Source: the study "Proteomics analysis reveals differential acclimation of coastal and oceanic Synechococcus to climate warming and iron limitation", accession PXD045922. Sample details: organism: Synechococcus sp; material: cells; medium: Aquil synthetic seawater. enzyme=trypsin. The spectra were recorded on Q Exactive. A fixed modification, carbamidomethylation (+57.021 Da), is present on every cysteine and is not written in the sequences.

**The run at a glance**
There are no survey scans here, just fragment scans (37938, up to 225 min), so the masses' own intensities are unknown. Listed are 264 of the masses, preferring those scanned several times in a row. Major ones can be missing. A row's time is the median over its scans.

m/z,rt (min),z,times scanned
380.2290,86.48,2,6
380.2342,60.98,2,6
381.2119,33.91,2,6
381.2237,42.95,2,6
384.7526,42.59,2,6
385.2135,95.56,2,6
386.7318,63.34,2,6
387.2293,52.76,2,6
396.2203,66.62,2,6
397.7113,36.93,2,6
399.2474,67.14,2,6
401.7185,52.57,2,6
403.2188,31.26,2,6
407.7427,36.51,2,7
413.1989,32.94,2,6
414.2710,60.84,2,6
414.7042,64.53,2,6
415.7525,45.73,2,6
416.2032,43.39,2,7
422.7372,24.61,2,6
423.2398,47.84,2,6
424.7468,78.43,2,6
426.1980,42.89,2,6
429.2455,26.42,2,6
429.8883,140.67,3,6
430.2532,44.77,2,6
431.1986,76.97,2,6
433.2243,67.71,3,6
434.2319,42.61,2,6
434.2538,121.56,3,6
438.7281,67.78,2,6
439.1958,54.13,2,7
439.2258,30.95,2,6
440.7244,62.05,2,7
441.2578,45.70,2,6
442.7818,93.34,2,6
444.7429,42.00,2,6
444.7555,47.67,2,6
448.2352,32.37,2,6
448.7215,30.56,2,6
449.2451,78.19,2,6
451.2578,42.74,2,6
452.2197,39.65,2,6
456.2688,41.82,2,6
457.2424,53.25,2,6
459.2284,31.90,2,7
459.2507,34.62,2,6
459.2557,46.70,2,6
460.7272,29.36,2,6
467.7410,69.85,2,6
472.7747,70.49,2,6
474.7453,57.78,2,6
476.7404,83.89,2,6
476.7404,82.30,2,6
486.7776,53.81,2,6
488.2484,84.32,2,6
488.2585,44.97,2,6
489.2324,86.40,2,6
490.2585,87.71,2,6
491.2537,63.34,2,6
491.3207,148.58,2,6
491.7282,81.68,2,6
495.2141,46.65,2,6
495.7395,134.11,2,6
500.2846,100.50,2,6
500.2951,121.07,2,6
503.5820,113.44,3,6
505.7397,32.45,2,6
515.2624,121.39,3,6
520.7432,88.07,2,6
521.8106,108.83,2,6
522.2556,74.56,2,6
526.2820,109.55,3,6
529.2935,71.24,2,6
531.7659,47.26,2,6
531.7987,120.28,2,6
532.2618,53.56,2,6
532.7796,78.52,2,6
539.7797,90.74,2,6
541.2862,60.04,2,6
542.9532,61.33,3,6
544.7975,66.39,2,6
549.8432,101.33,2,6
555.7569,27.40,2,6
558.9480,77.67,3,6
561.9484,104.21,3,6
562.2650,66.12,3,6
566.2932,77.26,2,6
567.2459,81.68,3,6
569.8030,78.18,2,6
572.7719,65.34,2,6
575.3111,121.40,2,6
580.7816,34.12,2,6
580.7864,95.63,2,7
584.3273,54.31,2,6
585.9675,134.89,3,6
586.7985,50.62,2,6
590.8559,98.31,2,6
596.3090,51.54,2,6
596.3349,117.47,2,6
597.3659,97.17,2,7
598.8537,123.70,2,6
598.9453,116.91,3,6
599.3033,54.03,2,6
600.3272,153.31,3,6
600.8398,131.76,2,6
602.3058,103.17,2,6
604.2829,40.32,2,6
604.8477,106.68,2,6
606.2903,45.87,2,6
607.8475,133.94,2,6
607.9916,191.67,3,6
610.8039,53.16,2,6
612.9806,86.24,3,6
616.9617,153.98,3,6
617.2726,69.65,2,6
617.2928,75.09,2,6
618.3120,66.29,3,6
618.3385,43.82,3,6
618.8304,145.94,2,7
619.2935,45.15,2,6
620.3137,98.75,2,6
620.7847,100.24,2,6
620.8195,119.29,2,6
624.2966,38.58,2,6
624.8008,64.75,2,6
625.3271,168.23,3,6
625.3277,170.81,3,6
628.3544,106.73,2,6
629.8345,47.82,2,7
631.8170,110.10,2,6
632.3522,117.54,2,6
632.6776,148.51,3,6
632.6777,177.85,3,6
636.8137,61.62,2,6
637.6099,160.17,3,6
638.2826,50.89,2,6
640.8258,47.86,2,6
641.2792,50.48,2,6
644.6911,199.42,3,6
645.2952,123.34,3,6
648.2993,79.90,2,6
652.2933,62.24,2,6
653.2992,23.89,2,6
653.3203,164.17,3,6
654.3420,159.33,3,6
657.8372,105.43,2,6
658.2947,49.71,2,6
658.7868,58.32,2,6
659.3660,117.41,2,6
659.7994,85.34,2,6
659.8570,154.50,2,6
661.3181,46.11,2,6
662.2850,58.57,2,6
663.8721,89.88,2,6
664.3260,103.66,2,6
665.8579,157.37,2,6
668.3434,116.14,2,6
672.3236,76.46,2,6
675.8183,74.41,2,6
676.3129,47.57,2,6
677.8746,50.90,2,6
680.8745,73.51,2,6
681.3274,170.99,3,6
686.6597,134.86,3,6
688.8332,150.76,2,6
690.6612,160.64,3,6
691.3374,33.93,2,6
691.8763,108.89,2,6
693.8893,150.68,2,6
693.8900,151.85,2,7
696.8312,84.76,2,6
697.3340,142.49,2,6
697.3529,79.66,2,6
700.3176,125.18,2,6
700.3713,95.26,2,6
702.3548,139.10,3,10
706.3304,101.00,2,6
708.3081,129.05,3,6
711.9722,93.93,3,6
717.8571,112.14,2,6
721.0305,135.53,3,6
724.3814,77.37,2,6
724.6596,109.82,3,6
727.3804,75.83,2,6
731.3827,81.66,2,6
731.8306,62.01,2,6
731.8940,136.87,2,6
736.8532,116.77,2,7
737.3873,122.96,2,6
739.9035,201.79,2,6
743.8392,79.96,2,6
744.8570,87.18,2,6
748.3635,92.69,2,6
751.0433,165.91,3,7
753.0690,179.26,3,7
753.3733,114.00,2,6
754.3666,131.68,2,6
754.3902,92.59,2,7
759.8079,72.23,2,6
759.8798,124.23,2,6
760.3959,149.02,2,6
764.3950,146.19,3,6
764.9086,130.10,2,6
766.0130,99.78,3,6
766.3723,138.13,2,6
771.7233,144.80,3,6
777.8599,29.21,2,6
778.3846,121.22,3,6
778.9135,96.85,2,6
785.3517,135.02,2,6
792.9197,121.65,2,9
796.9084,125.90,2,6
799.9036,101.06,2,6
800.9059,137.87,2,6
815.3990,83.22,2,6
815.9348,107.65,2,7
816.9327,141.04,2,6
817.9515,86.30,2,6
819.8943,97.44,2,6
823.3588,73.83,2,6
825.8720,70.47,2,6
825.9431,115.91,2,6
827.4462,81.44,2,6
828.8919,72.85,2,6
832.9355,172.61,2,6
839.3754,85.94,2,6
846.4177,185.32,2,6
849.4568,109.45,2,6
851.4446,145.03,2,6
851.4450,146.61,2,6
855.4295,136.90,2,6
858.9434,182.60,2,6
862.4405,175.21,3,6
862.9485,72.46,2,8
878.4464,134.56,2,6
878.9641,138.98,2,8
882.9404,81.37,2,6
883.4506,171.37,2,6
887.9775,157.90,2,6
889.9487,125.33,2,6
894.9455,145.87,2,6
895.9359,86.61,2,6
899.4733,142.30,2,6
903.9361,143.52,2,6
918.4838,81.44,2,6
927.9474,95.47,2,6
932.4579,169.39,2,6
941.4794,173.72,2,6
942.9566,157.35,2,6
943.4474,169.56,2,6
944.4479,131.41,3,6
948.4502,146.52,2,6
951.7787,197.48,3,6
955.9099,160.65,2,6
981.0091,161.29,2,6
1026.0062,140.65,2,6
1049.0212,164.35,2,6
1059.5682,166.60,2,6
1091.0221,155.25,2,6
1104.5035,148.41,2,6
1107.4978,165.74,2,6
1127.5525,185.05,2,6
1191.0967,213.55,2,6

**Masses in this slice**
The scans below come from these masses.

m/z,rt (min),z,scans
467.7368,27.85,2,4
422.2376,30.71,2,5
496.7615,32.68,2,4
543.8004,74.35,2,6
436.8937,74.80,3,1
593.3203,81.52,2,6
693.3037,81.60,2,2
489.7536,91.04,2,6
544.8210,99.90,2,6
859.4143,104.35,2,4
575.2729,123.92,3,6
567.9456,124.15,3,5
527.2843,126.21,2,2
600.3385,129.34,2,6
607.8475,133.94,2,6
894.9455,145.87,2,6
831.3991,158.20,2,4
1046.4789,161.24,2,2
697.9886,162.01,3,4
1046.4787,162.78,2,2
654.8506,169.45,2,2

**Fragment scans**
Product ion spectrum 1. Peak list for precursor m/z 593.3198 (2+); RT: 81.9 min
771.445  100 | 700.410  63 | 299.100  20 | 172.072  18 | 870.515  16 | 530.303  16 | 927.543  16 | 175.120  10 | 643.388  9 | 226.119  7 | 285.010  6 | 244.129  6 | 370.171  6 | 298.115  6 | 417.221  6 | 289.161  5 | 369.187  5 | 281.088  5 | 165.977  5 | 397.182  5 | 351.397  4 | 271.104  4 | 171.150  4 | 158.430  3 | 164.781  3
Top candidate: no reliable match

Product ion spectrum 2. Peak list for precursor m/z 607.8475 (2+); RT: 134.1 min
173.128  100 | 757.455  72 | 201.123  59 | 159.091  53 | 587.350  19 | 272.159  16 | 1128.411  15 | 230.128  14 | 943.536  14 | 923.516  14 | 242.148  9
Top candidate: SIAWGIAQQLK 0.90
Assigned peaks:
- imm. W, 159.09
- a2, 173.13
- b2, 201.12
- internal-QL, 242.15
- b3, 272.16
- y5, 587.35
- y7, 757.46
- y8, 943.54

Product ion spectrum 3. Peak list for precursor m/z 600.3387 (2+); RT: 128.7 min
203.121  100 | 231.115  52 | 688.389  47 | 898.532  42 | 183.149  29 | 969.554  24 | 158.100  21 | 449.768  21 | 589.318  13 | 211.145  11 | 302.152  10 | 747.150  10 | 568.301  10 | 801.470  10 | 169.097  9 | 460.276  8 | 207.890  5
Top candidate: MVAPIVEEIAK 0.99
Assigned peaks:
- internal-AP, 169.10
- internal-PI-CO, 183.15
- a2, 203.12
- internal-PI, 211.15
- b2, 231.12
- b3, 302.15
- y8++, 449.77
- y4, 460.28
- internal-PIVEE, 568.30
- y5, 589.32
- y6, 688.39
- y7, 801.47
- y8, 898.53
- y9, 969.55

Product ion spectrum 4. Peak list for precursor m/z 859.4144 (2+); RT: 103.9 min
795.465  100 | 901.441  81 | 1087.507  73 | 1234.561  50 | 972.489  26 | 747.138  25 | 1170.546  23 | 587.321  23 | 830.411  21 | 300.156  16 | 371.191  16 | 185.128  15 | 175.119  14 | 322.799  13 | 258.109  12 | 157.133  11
Top candidate: LAGELM[+15.9949]DAANEAGNAVR 0.99
Assigned peaks:
- a2, 157.13
- y1, 175.12
- b2, 185.13
- internal-AGE, 258.11
- internal-GEL, 300.16
- b4, 371.19
- y6, 587.32
- y8, 830.41
- y9, 901.44
- y10, 972.49
- y11, 1087.51
- y12-CH4SO, 1170.55
- y12, 1234.56

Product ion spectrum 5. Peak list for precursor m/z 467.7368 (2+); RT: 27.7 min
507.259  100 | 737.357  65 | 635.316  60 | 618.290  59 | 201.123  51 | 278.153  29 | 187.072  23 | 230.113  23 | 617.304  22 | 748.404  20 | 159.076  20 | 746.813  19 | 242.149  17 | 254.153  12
Top candidate: ADLQTQMK 0.99
Assigned peaks:
- a2, 159.08
- b2, 187.07
- internal-QT, 230.11
- internal-LQ, 242.15
- y2, 278.15
- y4, 507.26
- y5-H2O, 617.30
- y5-NH3, 618.29
- y5, 635.32
- y6, 748.40

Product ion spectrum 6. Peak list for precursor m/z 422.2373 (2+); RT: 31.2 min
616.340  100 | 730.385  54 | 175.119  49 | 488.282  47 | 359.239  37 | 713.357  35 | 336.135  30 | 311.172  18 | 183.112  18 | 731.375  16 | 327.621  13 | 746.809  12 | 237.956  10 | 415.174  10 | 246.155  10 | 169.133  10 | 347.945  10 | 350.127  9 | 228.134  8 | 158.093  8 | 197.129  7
Top candidate: LNGAEIAR 0.99
Assigned peaks:
- y1-NH3, 158.09
- y1, 175.12
- b2, 228.13
- y2, 246.16
- y3, 359.24
- y4, 488.28
- y6, 616.34
- y7-NH3, 713.36
- y7, 730.39

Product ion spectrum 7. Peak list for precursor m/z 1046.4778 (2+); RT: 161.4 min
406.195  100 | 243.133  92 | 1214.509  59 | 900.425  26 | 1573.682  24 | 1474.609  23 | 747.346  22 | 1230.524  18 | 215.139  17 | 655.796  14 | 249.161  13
Top candidate: IEYIVEDGASDWPTFAEK with a sodium ion in place of a proton (+21.982 Da) (unlocalised) 0.40
Assigned peaks:
- a2, 215.14
- b2, 243.13
- b3, 406.20
- y7, 900.43
- y11, 1230.52
- y13, 1474.61
- y14, 1573.68

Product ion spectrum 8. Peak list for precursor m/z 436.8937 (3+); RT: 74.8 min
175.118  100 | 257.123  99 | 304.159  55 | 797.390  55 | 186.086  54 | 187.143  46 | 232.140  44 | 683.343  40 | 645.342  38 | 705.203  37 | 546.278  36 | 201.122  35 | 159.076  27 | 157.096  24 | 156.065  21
Top candidate: GVGQAVNHIEER 0.99
Assigned peaks:
- b2, 157.10
- y1, 175.12
- internal-GQ, 186.09
- internal-GQA, 257.12
- y2, 304.16
- y4, 546.28
- y5, 683.34
- y6, 797.39

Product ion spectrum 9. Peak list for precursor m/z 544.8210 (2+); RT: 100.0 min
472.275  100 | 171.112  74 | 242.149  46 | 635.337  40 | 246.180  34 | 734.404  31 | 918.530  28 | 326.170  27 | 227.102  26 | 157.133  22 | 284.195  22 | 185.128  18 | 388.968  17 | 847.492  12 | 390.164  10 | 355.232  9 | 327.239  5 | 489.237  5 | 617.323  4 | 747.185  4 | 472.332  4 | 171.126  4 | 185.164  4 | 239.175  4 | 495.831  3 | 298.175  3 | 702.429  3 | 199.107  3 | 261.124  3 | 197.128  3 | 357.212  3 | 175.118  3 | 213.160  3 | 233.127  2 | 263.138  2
Top candidate: AVALVYPEVK 0.99
Assigned peaks:
- internal-AL-CO, 157.13
- b2, 171.11
- internal-AL, 185.13
- internal-LV-CO, 185.16
- internal-PE-CO, 199.11
- internal-LV, 213.16
- internal-PE, 227.10
- internal-YP-CO, 233.13
- b3, 242.15
- y2, 246.18
- internal-YP, 261.12
- internal-VY, 263.14
- internal-VAL, 284.20
- internal-PEV, 326.17
- a4, 327.24
- b4, 355.23
- y3-H2O, 357.21
- internal-YPE, 390.16
- y4, 472.28
- y5-H2O, 617.32
- y5, 635.34
- y6, 734.40
- y7, 847.49
- y8, 918.53

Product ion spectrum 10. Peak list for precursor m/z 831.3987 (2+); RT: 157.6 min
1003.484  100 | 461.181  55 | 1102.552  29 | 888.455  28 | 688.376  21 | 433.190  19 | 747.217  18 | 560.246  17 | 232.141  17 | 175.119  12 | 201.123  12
Top candidate: [-17.0265]-QWYVVDAENQTLGR 0.99
Assigned peaks:
- y1, 175.12
- y2, 232.14
- a3, 433.19
- b3, 461.18
- b4, 560.25
- y6, 688.38
- y8, 888.46
- y9, 1003.48
- y10, 1102.55

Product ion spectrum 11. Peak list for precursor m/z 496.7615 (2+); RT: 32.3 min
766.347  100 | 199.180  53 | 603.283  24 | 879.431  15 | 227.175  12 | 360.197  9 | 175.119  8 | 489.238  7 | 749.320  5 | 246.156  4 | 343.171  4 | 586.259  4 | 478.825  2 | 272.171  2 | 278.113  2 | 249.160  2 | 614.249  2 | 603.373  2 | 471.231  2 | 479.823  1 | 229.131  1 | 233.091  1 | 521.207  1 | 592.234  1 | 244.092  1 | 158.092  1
Top candidate: IIYNENAR 0.99
Assigned peaks:
- y1-NH3, 158.09
- y1, 175.12
- a2, 199.18
- b2, 227.18
- y2-NH3, 229.13
- internal-NE, 244.09
- y2, 246.16
- internal-YN, 278.11
- y3-NH3, 343.17
- y3, 360.20
- y4-H2O, 471.23
- y4, 489.24
- y5-NH3, 586.26
- y5, 603.28
- y6-NH3, 749.32
- y6, 766.35
- y7, 879.43

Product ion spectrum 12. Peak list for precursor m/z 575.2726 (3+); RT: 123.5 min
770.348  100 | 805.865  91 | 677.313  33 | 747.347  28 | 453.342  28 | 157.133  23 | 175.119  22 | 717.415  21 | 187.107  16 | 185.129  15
Top candidate: LAGELMDAANEAGNAVR, carrying a sodium ion in place of a proton (+21.982 Da) at an undetermined site 0.40
Assigned peaks:
- a2, 157.13
- y1, 175.12
- b2, 185.13
- y13++, 677.31
- y15++, 770.35
- y16++, 805.87

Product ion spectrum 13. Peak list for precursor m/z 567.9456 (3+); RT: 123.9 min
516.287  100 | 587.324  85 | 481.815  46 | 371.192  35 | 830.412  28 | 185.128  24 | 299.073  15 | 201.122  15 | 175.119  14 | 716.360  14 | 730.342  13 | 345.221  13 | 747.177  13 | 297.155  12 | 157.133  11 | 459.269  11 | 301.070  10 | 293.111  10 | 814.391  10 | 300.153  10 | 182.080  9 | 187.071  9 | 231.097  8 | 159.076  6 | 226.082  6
Compared with scan 4, the neutral mass is about 16.00 Da lighter. Recurring here: that scan's b2, b4, y1, y6 and y8.
Top candidate: LAGELMDAANEAGNAVR 0.99
Assigned peaks:
- a2, 157.13
- internal-GE-CO, 159.08
- y1, 175.12
- b2, 185.13
- internal-GE, 187.07
- internal-GEL, 300.15
- y3, 345.22
- b4, 371.19
- y4, 459.27
- y5, 516.29
- y6, 587.32
- y7, 716.36
- b7, 730.34
- y8, 830.41

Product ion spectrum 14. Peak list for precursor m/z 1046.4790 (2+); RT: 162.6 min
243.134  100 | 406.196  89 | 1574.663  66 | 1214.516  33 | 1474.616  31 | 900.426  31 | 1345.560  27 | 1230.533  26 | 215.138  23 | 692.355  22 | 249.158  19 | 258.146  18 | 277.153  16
Top candidate: IEYIVEDGASDWPTFAEK with a sodium ion in place of a proton (+21.982 Da) (unlocalised) 0.40
Assigned peaks:
- a2, 215.14
- b2, 243.13
- internal-YI-CO, 249.16
- y2-H2O, 258.15
- internal-YI, 277.15
- b3, 406.20
- y6, 692.36
- b11, 1214.52
- y11, 1230.53
- y12, 1345.56
- y13, 1474.62

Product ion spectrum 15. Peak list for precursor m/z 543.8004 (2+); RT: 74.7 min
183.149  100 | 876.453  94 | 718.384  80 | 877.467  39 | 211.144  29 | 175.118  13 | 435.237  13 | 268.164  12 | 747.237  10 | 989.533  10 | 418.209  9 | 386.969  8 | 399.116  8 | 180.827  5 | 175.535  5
Top candidate: PIGTPSVPYR 0.99
Assigned peaks:
- y1, 175.12
- a2, 183.15
- b2, 211.14
- b3, 268.16
- y3-NH3, 418.21
- y3, 435.24
- y6, 718.38
- y8, 876.45
- y9, 989.53

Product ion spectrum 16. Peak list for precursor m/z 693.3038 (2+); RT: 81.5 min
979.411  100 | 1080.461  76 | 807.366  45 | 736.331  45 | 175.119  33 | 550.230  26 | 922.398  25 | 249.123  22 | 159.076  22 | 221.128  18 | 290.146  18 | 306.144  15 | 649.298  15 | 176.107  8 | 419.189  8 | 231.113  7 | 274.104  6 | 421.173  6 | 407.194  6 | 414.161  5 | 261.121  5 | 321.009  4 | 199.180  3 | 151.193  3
Top candidate: SAFTGDASVMEDR 0.99
Assigned peaks:
- b2, 159.08
- y1, 175.12
- internal-FT-CO, 221.13
- internal-FT-H2O, 231.11
- internal-FT, 249.12
- internal-TGD, 274.10
- y2, 290.15
- b3, 306.14
- b4, 407.19
- y3, 419.19
- internal-FTGD, 421.17
- y4, 550.23
- y5, 649.30
- y6, 736.33
- y7, 807.37
- y8, 922.40
- y9, 979.41
- y10, 1080.46

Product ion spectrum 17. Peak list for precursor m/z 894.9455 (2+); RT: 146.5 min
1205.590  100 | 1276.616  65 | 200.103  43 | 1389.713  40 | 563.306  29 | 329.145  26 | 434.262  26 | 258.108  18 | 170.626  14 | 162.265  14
Top candidate: AAGAELAGEEDLVESISK 0.90
Assigned peaks:
- b3, 200.10
- internal-GAE, 258.11
- internal-AGAE, 329.15
- y4, 434.26
- y5, 563.31
- y11, 1205.59
- y12, 1276.62
- y13, 1389.71

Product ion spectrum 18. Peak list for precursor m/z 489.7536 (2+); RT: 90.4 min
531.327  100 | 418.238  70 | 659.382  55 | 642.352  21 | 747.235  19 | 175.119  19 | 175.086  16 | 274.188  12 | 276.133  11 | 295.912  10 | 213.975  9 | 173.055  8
Top candidate: DGFQLGSVR 0.99
Assigned peaks:
- b2, 173.06
- y1, 175.12
- y2, 274.19
- internal-FQ, 276.13
- y4, 418.24
- y5, 531.33
- y6-NH3, 642.35
- y6, 659.38

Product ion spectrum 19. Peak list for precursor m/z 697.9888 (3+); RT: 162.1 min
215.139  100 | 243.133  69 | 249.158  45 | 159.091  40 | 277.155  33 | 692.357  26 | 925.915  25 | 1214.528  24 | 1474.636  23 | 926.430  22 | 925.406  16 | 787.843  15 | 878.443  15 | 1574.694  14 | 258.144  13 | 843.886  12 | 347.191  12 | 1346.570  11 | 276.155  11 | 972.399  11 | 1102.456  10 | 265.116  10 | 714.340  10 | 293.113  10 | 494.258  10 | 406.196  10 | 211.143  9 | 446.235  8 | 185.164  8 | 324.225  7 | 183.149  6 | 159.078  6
Top candidate: IEYIVEDGASDWPTFAEK + a sodium ion in place of a proton (+21.982 Da) (site open) 0.40
Assigned peaks:
- imm. W, 159.09
- a2, 215.14
- b2, 243.13
- internal-YI-CO, 249.16
- y2-H2O, 258.14
- internal-EY-CO, 265.12
- y2, 276.16
- internal-YI, 277.16
- internal-EY, 293.11
- y3, 347.19
- b3, 406.20
- y4, 494.26
- y6, 692.36
- y15++, 843.89
- y7, 878.44
- y16++, 925.41
- y16++ 13C, 925.92
- b11, 1214.53
- y13, 1474.64

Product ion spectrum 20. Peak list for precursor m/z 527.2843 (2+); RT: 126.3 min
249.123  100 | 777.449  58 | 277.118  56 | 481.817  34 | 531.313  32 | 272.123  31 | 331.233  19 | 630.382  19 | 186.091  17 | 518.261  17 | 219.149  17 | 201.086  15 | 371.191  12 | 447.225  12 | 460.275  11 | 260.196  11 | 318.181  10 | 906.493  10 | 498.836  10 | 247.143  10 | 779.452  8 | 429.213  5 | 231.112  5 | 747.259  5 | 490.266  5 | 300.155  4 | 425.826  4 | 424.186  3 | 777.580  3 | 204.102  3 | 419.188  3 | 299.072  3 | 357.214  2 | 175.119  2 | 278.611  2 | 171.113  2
Top candidate: FEFVAEAIK 0.99
Assigned peaks:
- internal-VA, 171.11
- internal-AE, 201.09
- internal-FV-CO, 219.15
- internal-FV, 247.14
- a2, 249.12
- y2, 260.20
- internal-AEA, 272.12
- b2, 277.12
- internal-VAE, 300.16
- internal-FVA, 318.18
- y3, 331.23
- internal-VAEA, 371.19
- b3, 424.19
- internal-EFVA, 447.23
- y4, 460.28
- y5, 531.31
- y6, 630.38
- y7, 777.45
- y8, 906.49

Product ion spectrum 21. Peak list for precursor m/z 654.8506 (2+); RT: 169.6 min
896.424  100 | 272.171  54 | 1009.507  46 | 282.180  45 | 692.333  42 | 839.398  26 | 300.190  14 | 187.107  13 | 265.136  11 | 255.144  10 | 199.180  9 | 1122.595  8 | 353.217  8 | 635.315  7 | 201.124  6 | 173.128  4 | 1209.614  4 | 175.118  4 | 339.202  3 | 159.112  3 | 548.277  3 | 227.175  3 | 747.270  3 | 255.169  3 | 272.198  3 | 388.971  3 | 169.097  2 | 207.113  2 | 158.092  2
Top candidate: VSILGFGSFEPR 0.99
Assigned peaks:
- y1-NH3, 158.09
- a2, 159.11
- b2-H2O, 169.10
- internal-SI-CO, 173.13
- y1, 175.12
- b2, 187.11
- internal-IL-CO, 199.18
- internal-SI, 201.12
- internal-IL, 227.18
- y2-NH3, 255.14
- y2, 272.17
- a3, 272.20
- b3-H2O, 282.18
- b3, 300.19
- y4, 548.28
- y5, 635.32
- y6, 692.33
- y7, 839.40
- y8, 896.42
- y9, 1009.51
- y10, 1122.60
- y11, 1209.61

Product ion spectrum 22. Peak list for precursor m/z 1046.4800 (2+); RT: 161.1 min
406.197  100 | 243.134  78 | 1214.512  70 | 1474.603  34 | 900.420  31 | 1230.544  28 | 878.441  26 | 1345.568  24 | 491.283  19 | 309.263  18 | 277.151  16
Top candidate: IEYIVEDGASDWPTFAEK and a sodium ion in place of a proton (+21.982 Da), position not fixed by the fragments 0.40
Assigned peaks:
- b2, 243.13
- b3, 406.20
- y7, 878.44
- b11, 1214.51
- y11, 1230.54
- y12, 1345.57
- y13, 1474.60

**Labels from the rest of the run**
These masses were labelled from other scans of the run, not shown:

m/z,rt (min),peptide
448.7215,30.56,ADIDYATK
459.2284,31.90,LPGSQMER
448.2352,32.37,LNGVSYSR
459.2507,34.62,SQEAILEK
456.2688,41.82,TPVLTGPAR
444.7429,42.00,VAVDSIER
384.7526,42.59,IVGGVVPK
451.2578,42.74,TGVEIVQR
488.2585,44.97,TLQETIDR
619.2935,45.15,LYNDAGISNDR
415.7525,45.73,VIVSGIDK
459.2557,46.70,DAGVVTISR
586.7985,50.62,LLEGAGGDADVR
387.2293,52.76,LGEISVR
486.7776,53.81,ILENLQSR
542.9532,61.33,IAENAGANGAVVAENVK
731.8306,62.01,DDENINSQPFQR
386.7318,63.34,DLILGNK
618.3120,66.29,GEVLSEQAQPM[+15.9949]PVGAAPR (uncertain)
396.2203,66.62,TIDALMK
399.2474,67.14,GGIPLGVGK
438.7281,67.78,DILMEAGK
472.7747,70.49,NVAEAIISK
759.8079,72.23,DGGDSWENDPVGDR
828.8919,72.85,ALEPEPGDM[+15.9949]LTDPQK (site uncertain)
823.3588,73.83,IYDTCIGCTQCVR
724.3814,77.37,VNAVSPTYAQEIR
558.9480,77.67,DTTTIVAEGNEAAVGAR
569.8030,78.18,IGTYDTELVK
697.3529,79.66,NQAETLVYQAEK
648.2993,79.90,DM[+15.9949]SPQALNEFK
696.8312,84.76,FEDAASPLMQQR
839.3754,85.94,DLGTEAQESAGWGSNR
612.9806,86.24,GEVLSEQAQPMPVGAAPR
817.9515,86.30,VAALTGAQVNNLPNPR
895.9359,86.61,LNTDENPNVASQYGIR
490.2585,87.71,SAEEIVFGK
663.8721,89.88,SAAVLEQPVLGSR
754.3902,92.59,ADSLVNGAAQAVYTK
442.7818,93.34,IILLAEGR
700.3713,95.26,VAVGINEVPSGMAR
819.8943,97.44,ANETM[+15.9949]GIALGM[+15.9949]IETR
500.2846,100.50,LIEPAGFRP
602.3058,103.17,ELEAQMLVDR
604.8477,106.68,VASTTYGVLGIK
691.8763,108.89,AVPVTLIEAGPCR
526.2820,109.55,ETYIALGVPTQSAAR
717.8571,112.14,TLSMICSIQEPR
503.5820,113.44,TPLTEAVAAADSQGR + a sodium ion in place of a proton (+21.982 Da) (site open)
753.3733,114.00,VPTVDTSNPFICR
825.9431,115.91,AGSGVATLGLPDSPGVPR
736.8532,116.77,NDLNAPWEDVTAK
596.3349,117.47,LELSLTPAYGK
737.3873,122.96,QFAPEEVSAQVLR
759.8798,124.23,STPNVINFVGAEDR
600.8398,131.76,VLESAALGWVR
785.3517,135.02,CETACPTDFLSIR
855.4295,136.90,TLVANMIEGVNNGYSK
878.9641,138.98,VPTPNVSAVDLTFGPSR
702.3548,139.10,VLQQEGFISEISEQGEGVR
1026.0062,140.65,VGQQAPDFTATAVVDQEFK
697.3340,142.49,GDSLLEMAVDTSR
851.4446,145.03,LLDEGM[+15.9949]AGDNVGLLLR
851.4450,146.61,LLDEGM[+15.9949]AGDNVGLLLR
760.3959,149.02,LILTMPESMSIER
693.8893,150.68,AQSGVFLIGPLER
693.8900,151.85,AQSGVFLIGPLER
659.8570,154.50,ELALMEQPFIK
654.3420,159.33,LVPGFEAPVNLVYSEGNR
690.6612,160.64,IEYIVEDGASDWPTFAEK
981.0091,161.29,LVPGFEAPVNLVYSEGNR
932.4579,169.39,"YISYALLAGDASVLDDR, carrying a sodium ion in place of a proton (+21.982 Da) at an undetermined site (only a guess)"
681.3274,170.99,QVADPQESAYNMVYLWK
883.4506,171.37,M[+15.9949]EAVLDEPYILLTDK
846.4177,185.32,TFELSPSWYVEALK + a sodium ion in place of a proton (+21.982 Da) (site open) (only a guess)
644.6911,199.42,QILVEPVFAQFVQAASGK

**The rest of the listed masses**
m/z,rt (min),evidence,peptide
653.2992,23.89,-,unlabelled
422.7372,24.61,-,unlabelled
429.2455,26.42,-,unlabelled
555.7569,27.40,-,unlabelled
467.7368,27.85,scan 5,ADLQTQMK
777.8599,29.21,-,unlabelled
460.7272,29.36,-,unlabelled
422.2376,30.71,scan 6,LNGAEIAR
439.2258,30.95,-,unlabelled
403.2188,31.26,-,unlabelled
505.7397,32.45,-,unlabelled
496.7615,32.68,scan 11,IIYNENAR
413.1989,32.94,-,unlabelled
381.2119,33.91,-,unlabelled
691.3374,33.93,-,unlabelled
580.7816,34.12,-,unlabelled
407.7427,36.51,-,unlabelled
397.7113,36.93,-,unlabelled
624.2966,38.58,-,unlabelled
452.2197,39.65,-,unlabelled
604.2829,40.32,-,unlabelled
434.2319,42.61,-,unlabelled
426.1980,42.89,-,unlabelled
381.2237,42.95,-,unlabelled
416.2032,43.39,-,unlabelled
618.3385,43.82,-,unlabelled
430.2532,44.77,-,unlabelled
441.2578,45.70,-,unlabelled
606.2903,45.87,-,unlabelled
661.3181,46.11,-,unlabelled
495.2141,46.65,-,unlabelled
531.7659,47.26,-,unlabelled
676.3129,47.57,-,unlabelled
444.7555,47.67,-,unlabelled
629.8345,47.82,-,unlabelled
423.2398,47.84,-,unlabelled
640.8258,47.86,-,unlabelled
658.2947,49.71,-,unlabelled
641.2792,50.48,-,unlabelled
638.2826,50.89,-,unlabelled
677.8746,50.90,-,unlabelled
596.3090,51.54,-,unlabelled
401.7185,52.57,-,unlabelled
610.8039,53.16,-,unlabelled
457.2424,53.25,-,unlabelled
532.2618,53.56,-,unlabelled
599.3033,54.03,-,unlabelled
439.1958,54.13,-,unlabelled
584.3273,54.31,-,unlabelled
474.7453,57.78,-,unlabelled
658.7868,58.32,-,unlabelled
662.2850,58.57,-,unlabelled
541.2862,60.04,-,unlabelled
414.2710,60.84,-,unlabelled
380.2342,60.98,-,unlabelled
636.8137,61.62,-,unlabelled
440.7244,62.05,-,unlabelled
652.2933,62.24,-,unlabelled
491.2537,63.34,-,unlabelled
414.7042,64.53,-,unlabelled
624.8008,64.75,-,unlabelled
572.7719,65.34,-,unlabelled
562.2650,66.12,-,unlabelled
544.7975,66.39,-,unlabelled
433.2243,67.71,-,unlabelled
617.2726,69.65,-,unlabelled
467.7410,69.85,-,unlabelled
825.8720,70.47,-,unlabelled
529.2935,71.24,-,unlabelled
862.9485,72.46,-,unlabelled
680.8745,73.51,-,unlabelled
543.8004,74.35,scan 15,PIGTPSVPYR
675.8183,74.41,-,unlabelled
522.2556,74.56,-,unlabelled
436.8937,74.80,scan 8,GVGQAVNHIEER
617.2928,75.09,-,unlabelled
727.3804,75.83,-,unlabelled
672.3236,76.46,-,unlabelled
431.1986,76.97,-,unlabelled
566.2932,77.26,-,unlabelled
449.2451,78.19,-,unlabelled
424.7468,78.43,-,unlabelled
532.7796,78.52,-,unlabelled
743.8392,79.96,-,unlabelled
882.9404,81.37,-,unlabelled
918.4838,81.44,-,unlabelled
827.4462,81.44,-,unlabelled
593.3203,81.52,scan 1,unlabelled
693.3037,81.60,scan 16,SAFTGDASVMEDR
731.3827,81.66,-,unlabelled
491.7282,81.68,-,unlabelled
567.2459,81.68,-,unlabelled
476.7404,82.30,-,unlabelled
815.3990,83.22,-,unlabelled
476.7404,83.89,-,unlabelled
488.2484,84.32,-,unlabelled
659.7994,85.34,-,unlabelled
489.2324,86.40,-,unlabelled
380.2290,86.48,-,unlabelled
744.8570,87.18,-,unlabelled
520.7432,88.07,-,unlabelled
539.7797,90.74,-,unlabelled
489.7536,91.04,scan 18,DGFQLGSVR
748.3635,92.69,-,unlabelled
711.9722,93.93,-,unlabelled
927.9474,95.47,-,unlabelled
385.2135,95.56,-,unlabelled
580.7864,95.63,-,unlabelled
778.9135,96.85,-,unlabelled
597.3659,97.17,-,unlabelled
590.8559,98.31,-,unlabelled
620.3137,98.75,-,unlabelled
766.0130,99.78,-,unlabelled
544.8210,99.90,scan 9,AVALVYPEVK
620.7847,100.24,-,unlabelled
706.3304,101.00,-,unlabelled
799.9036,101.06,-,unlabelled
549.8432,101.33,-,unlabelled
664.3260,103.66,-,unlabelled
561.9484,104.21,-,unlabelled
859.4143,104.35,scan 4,LAGELM[+15.9949]DAANEAGNAVR
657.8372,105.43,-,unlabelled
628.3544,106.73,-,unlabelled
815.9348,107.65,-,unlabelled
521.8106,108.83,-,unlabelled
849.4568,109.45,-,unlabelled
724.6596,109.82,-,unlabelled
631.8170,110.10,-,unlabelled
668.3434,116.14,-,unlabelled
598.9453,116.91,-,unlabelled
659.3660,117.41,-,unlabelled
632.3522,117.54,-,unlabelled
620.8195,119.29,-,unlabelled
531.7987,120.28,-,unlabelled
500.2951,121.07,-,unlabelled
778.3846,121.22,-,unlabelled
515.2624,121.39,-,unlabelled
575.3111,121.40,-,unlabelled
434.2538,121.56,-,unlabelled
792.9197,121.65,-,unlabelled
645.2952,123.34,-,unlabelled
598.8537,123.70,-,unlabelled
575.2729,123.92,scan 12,"LAGELMDAANEAGNAVR and a sodium ion in place of a proton (+21.982 Da), position not fixed by the fragments (only a guess)"
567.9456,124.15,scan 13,LAGELMDAANEAGNAVR
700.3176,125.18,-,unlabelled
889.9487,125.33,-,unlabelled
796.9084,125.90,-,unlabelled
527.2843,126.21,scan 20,FEFVAEAIK
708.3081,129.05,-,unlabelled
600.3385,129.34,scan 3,MVAPIVEEIAK
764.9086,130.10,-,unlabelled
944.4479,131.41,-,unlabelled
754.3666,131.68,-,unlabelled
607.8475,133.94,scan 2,SIAWGIAQQLK
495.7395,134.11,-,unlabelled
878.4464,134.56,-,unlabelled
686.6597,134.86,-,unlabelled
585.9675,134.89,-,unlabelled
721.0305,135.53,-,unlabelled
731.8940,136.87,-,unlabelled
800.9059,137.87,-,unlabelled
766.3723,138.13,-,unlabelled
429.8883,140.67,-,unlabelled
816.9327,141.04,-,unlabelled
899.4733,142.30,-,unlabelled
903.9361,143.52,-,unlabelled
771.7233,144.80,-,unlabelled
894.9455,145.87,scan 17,AAGAELAGEEDLVESISK
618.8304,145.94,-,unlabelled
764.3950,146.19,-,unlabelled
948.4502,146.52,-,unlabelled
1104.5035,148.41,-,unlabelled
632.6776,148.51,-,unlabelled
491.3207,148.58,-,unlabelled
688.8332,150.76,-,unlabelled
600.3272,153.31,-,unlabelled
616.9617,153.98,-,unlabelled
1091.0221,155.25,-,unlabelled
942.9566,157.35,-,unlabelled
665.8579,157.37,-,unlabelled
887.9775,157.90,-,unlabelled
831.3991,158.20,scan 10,[-17.0265]-QWYVVDAENQTLGR
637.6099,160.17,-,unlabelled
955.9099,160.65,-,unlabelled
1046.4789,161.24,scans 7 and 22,IEYIVEDGASDWPTFAEK with a sodium ion in place of a proton (+21.982 Da) (unlocalised) (only a guess)
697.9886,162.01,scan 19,IEYIVEDGASDWPTFAEK + a sodium ion in place of a proton (+21.982 Da) (site open) (only a guess)
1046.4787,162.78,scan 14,IEYIVEDGASDWPTFAEK with a sodium ion in place of a proton (+21.982 Da); the site is not settled (only a guess)
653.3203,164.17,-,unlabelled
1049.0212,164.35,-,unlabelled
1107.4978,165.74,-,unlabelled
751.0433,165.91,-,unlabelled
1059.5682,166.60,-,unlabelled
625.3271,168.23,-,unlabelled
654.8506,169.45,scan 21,VSILGFGSFEPR
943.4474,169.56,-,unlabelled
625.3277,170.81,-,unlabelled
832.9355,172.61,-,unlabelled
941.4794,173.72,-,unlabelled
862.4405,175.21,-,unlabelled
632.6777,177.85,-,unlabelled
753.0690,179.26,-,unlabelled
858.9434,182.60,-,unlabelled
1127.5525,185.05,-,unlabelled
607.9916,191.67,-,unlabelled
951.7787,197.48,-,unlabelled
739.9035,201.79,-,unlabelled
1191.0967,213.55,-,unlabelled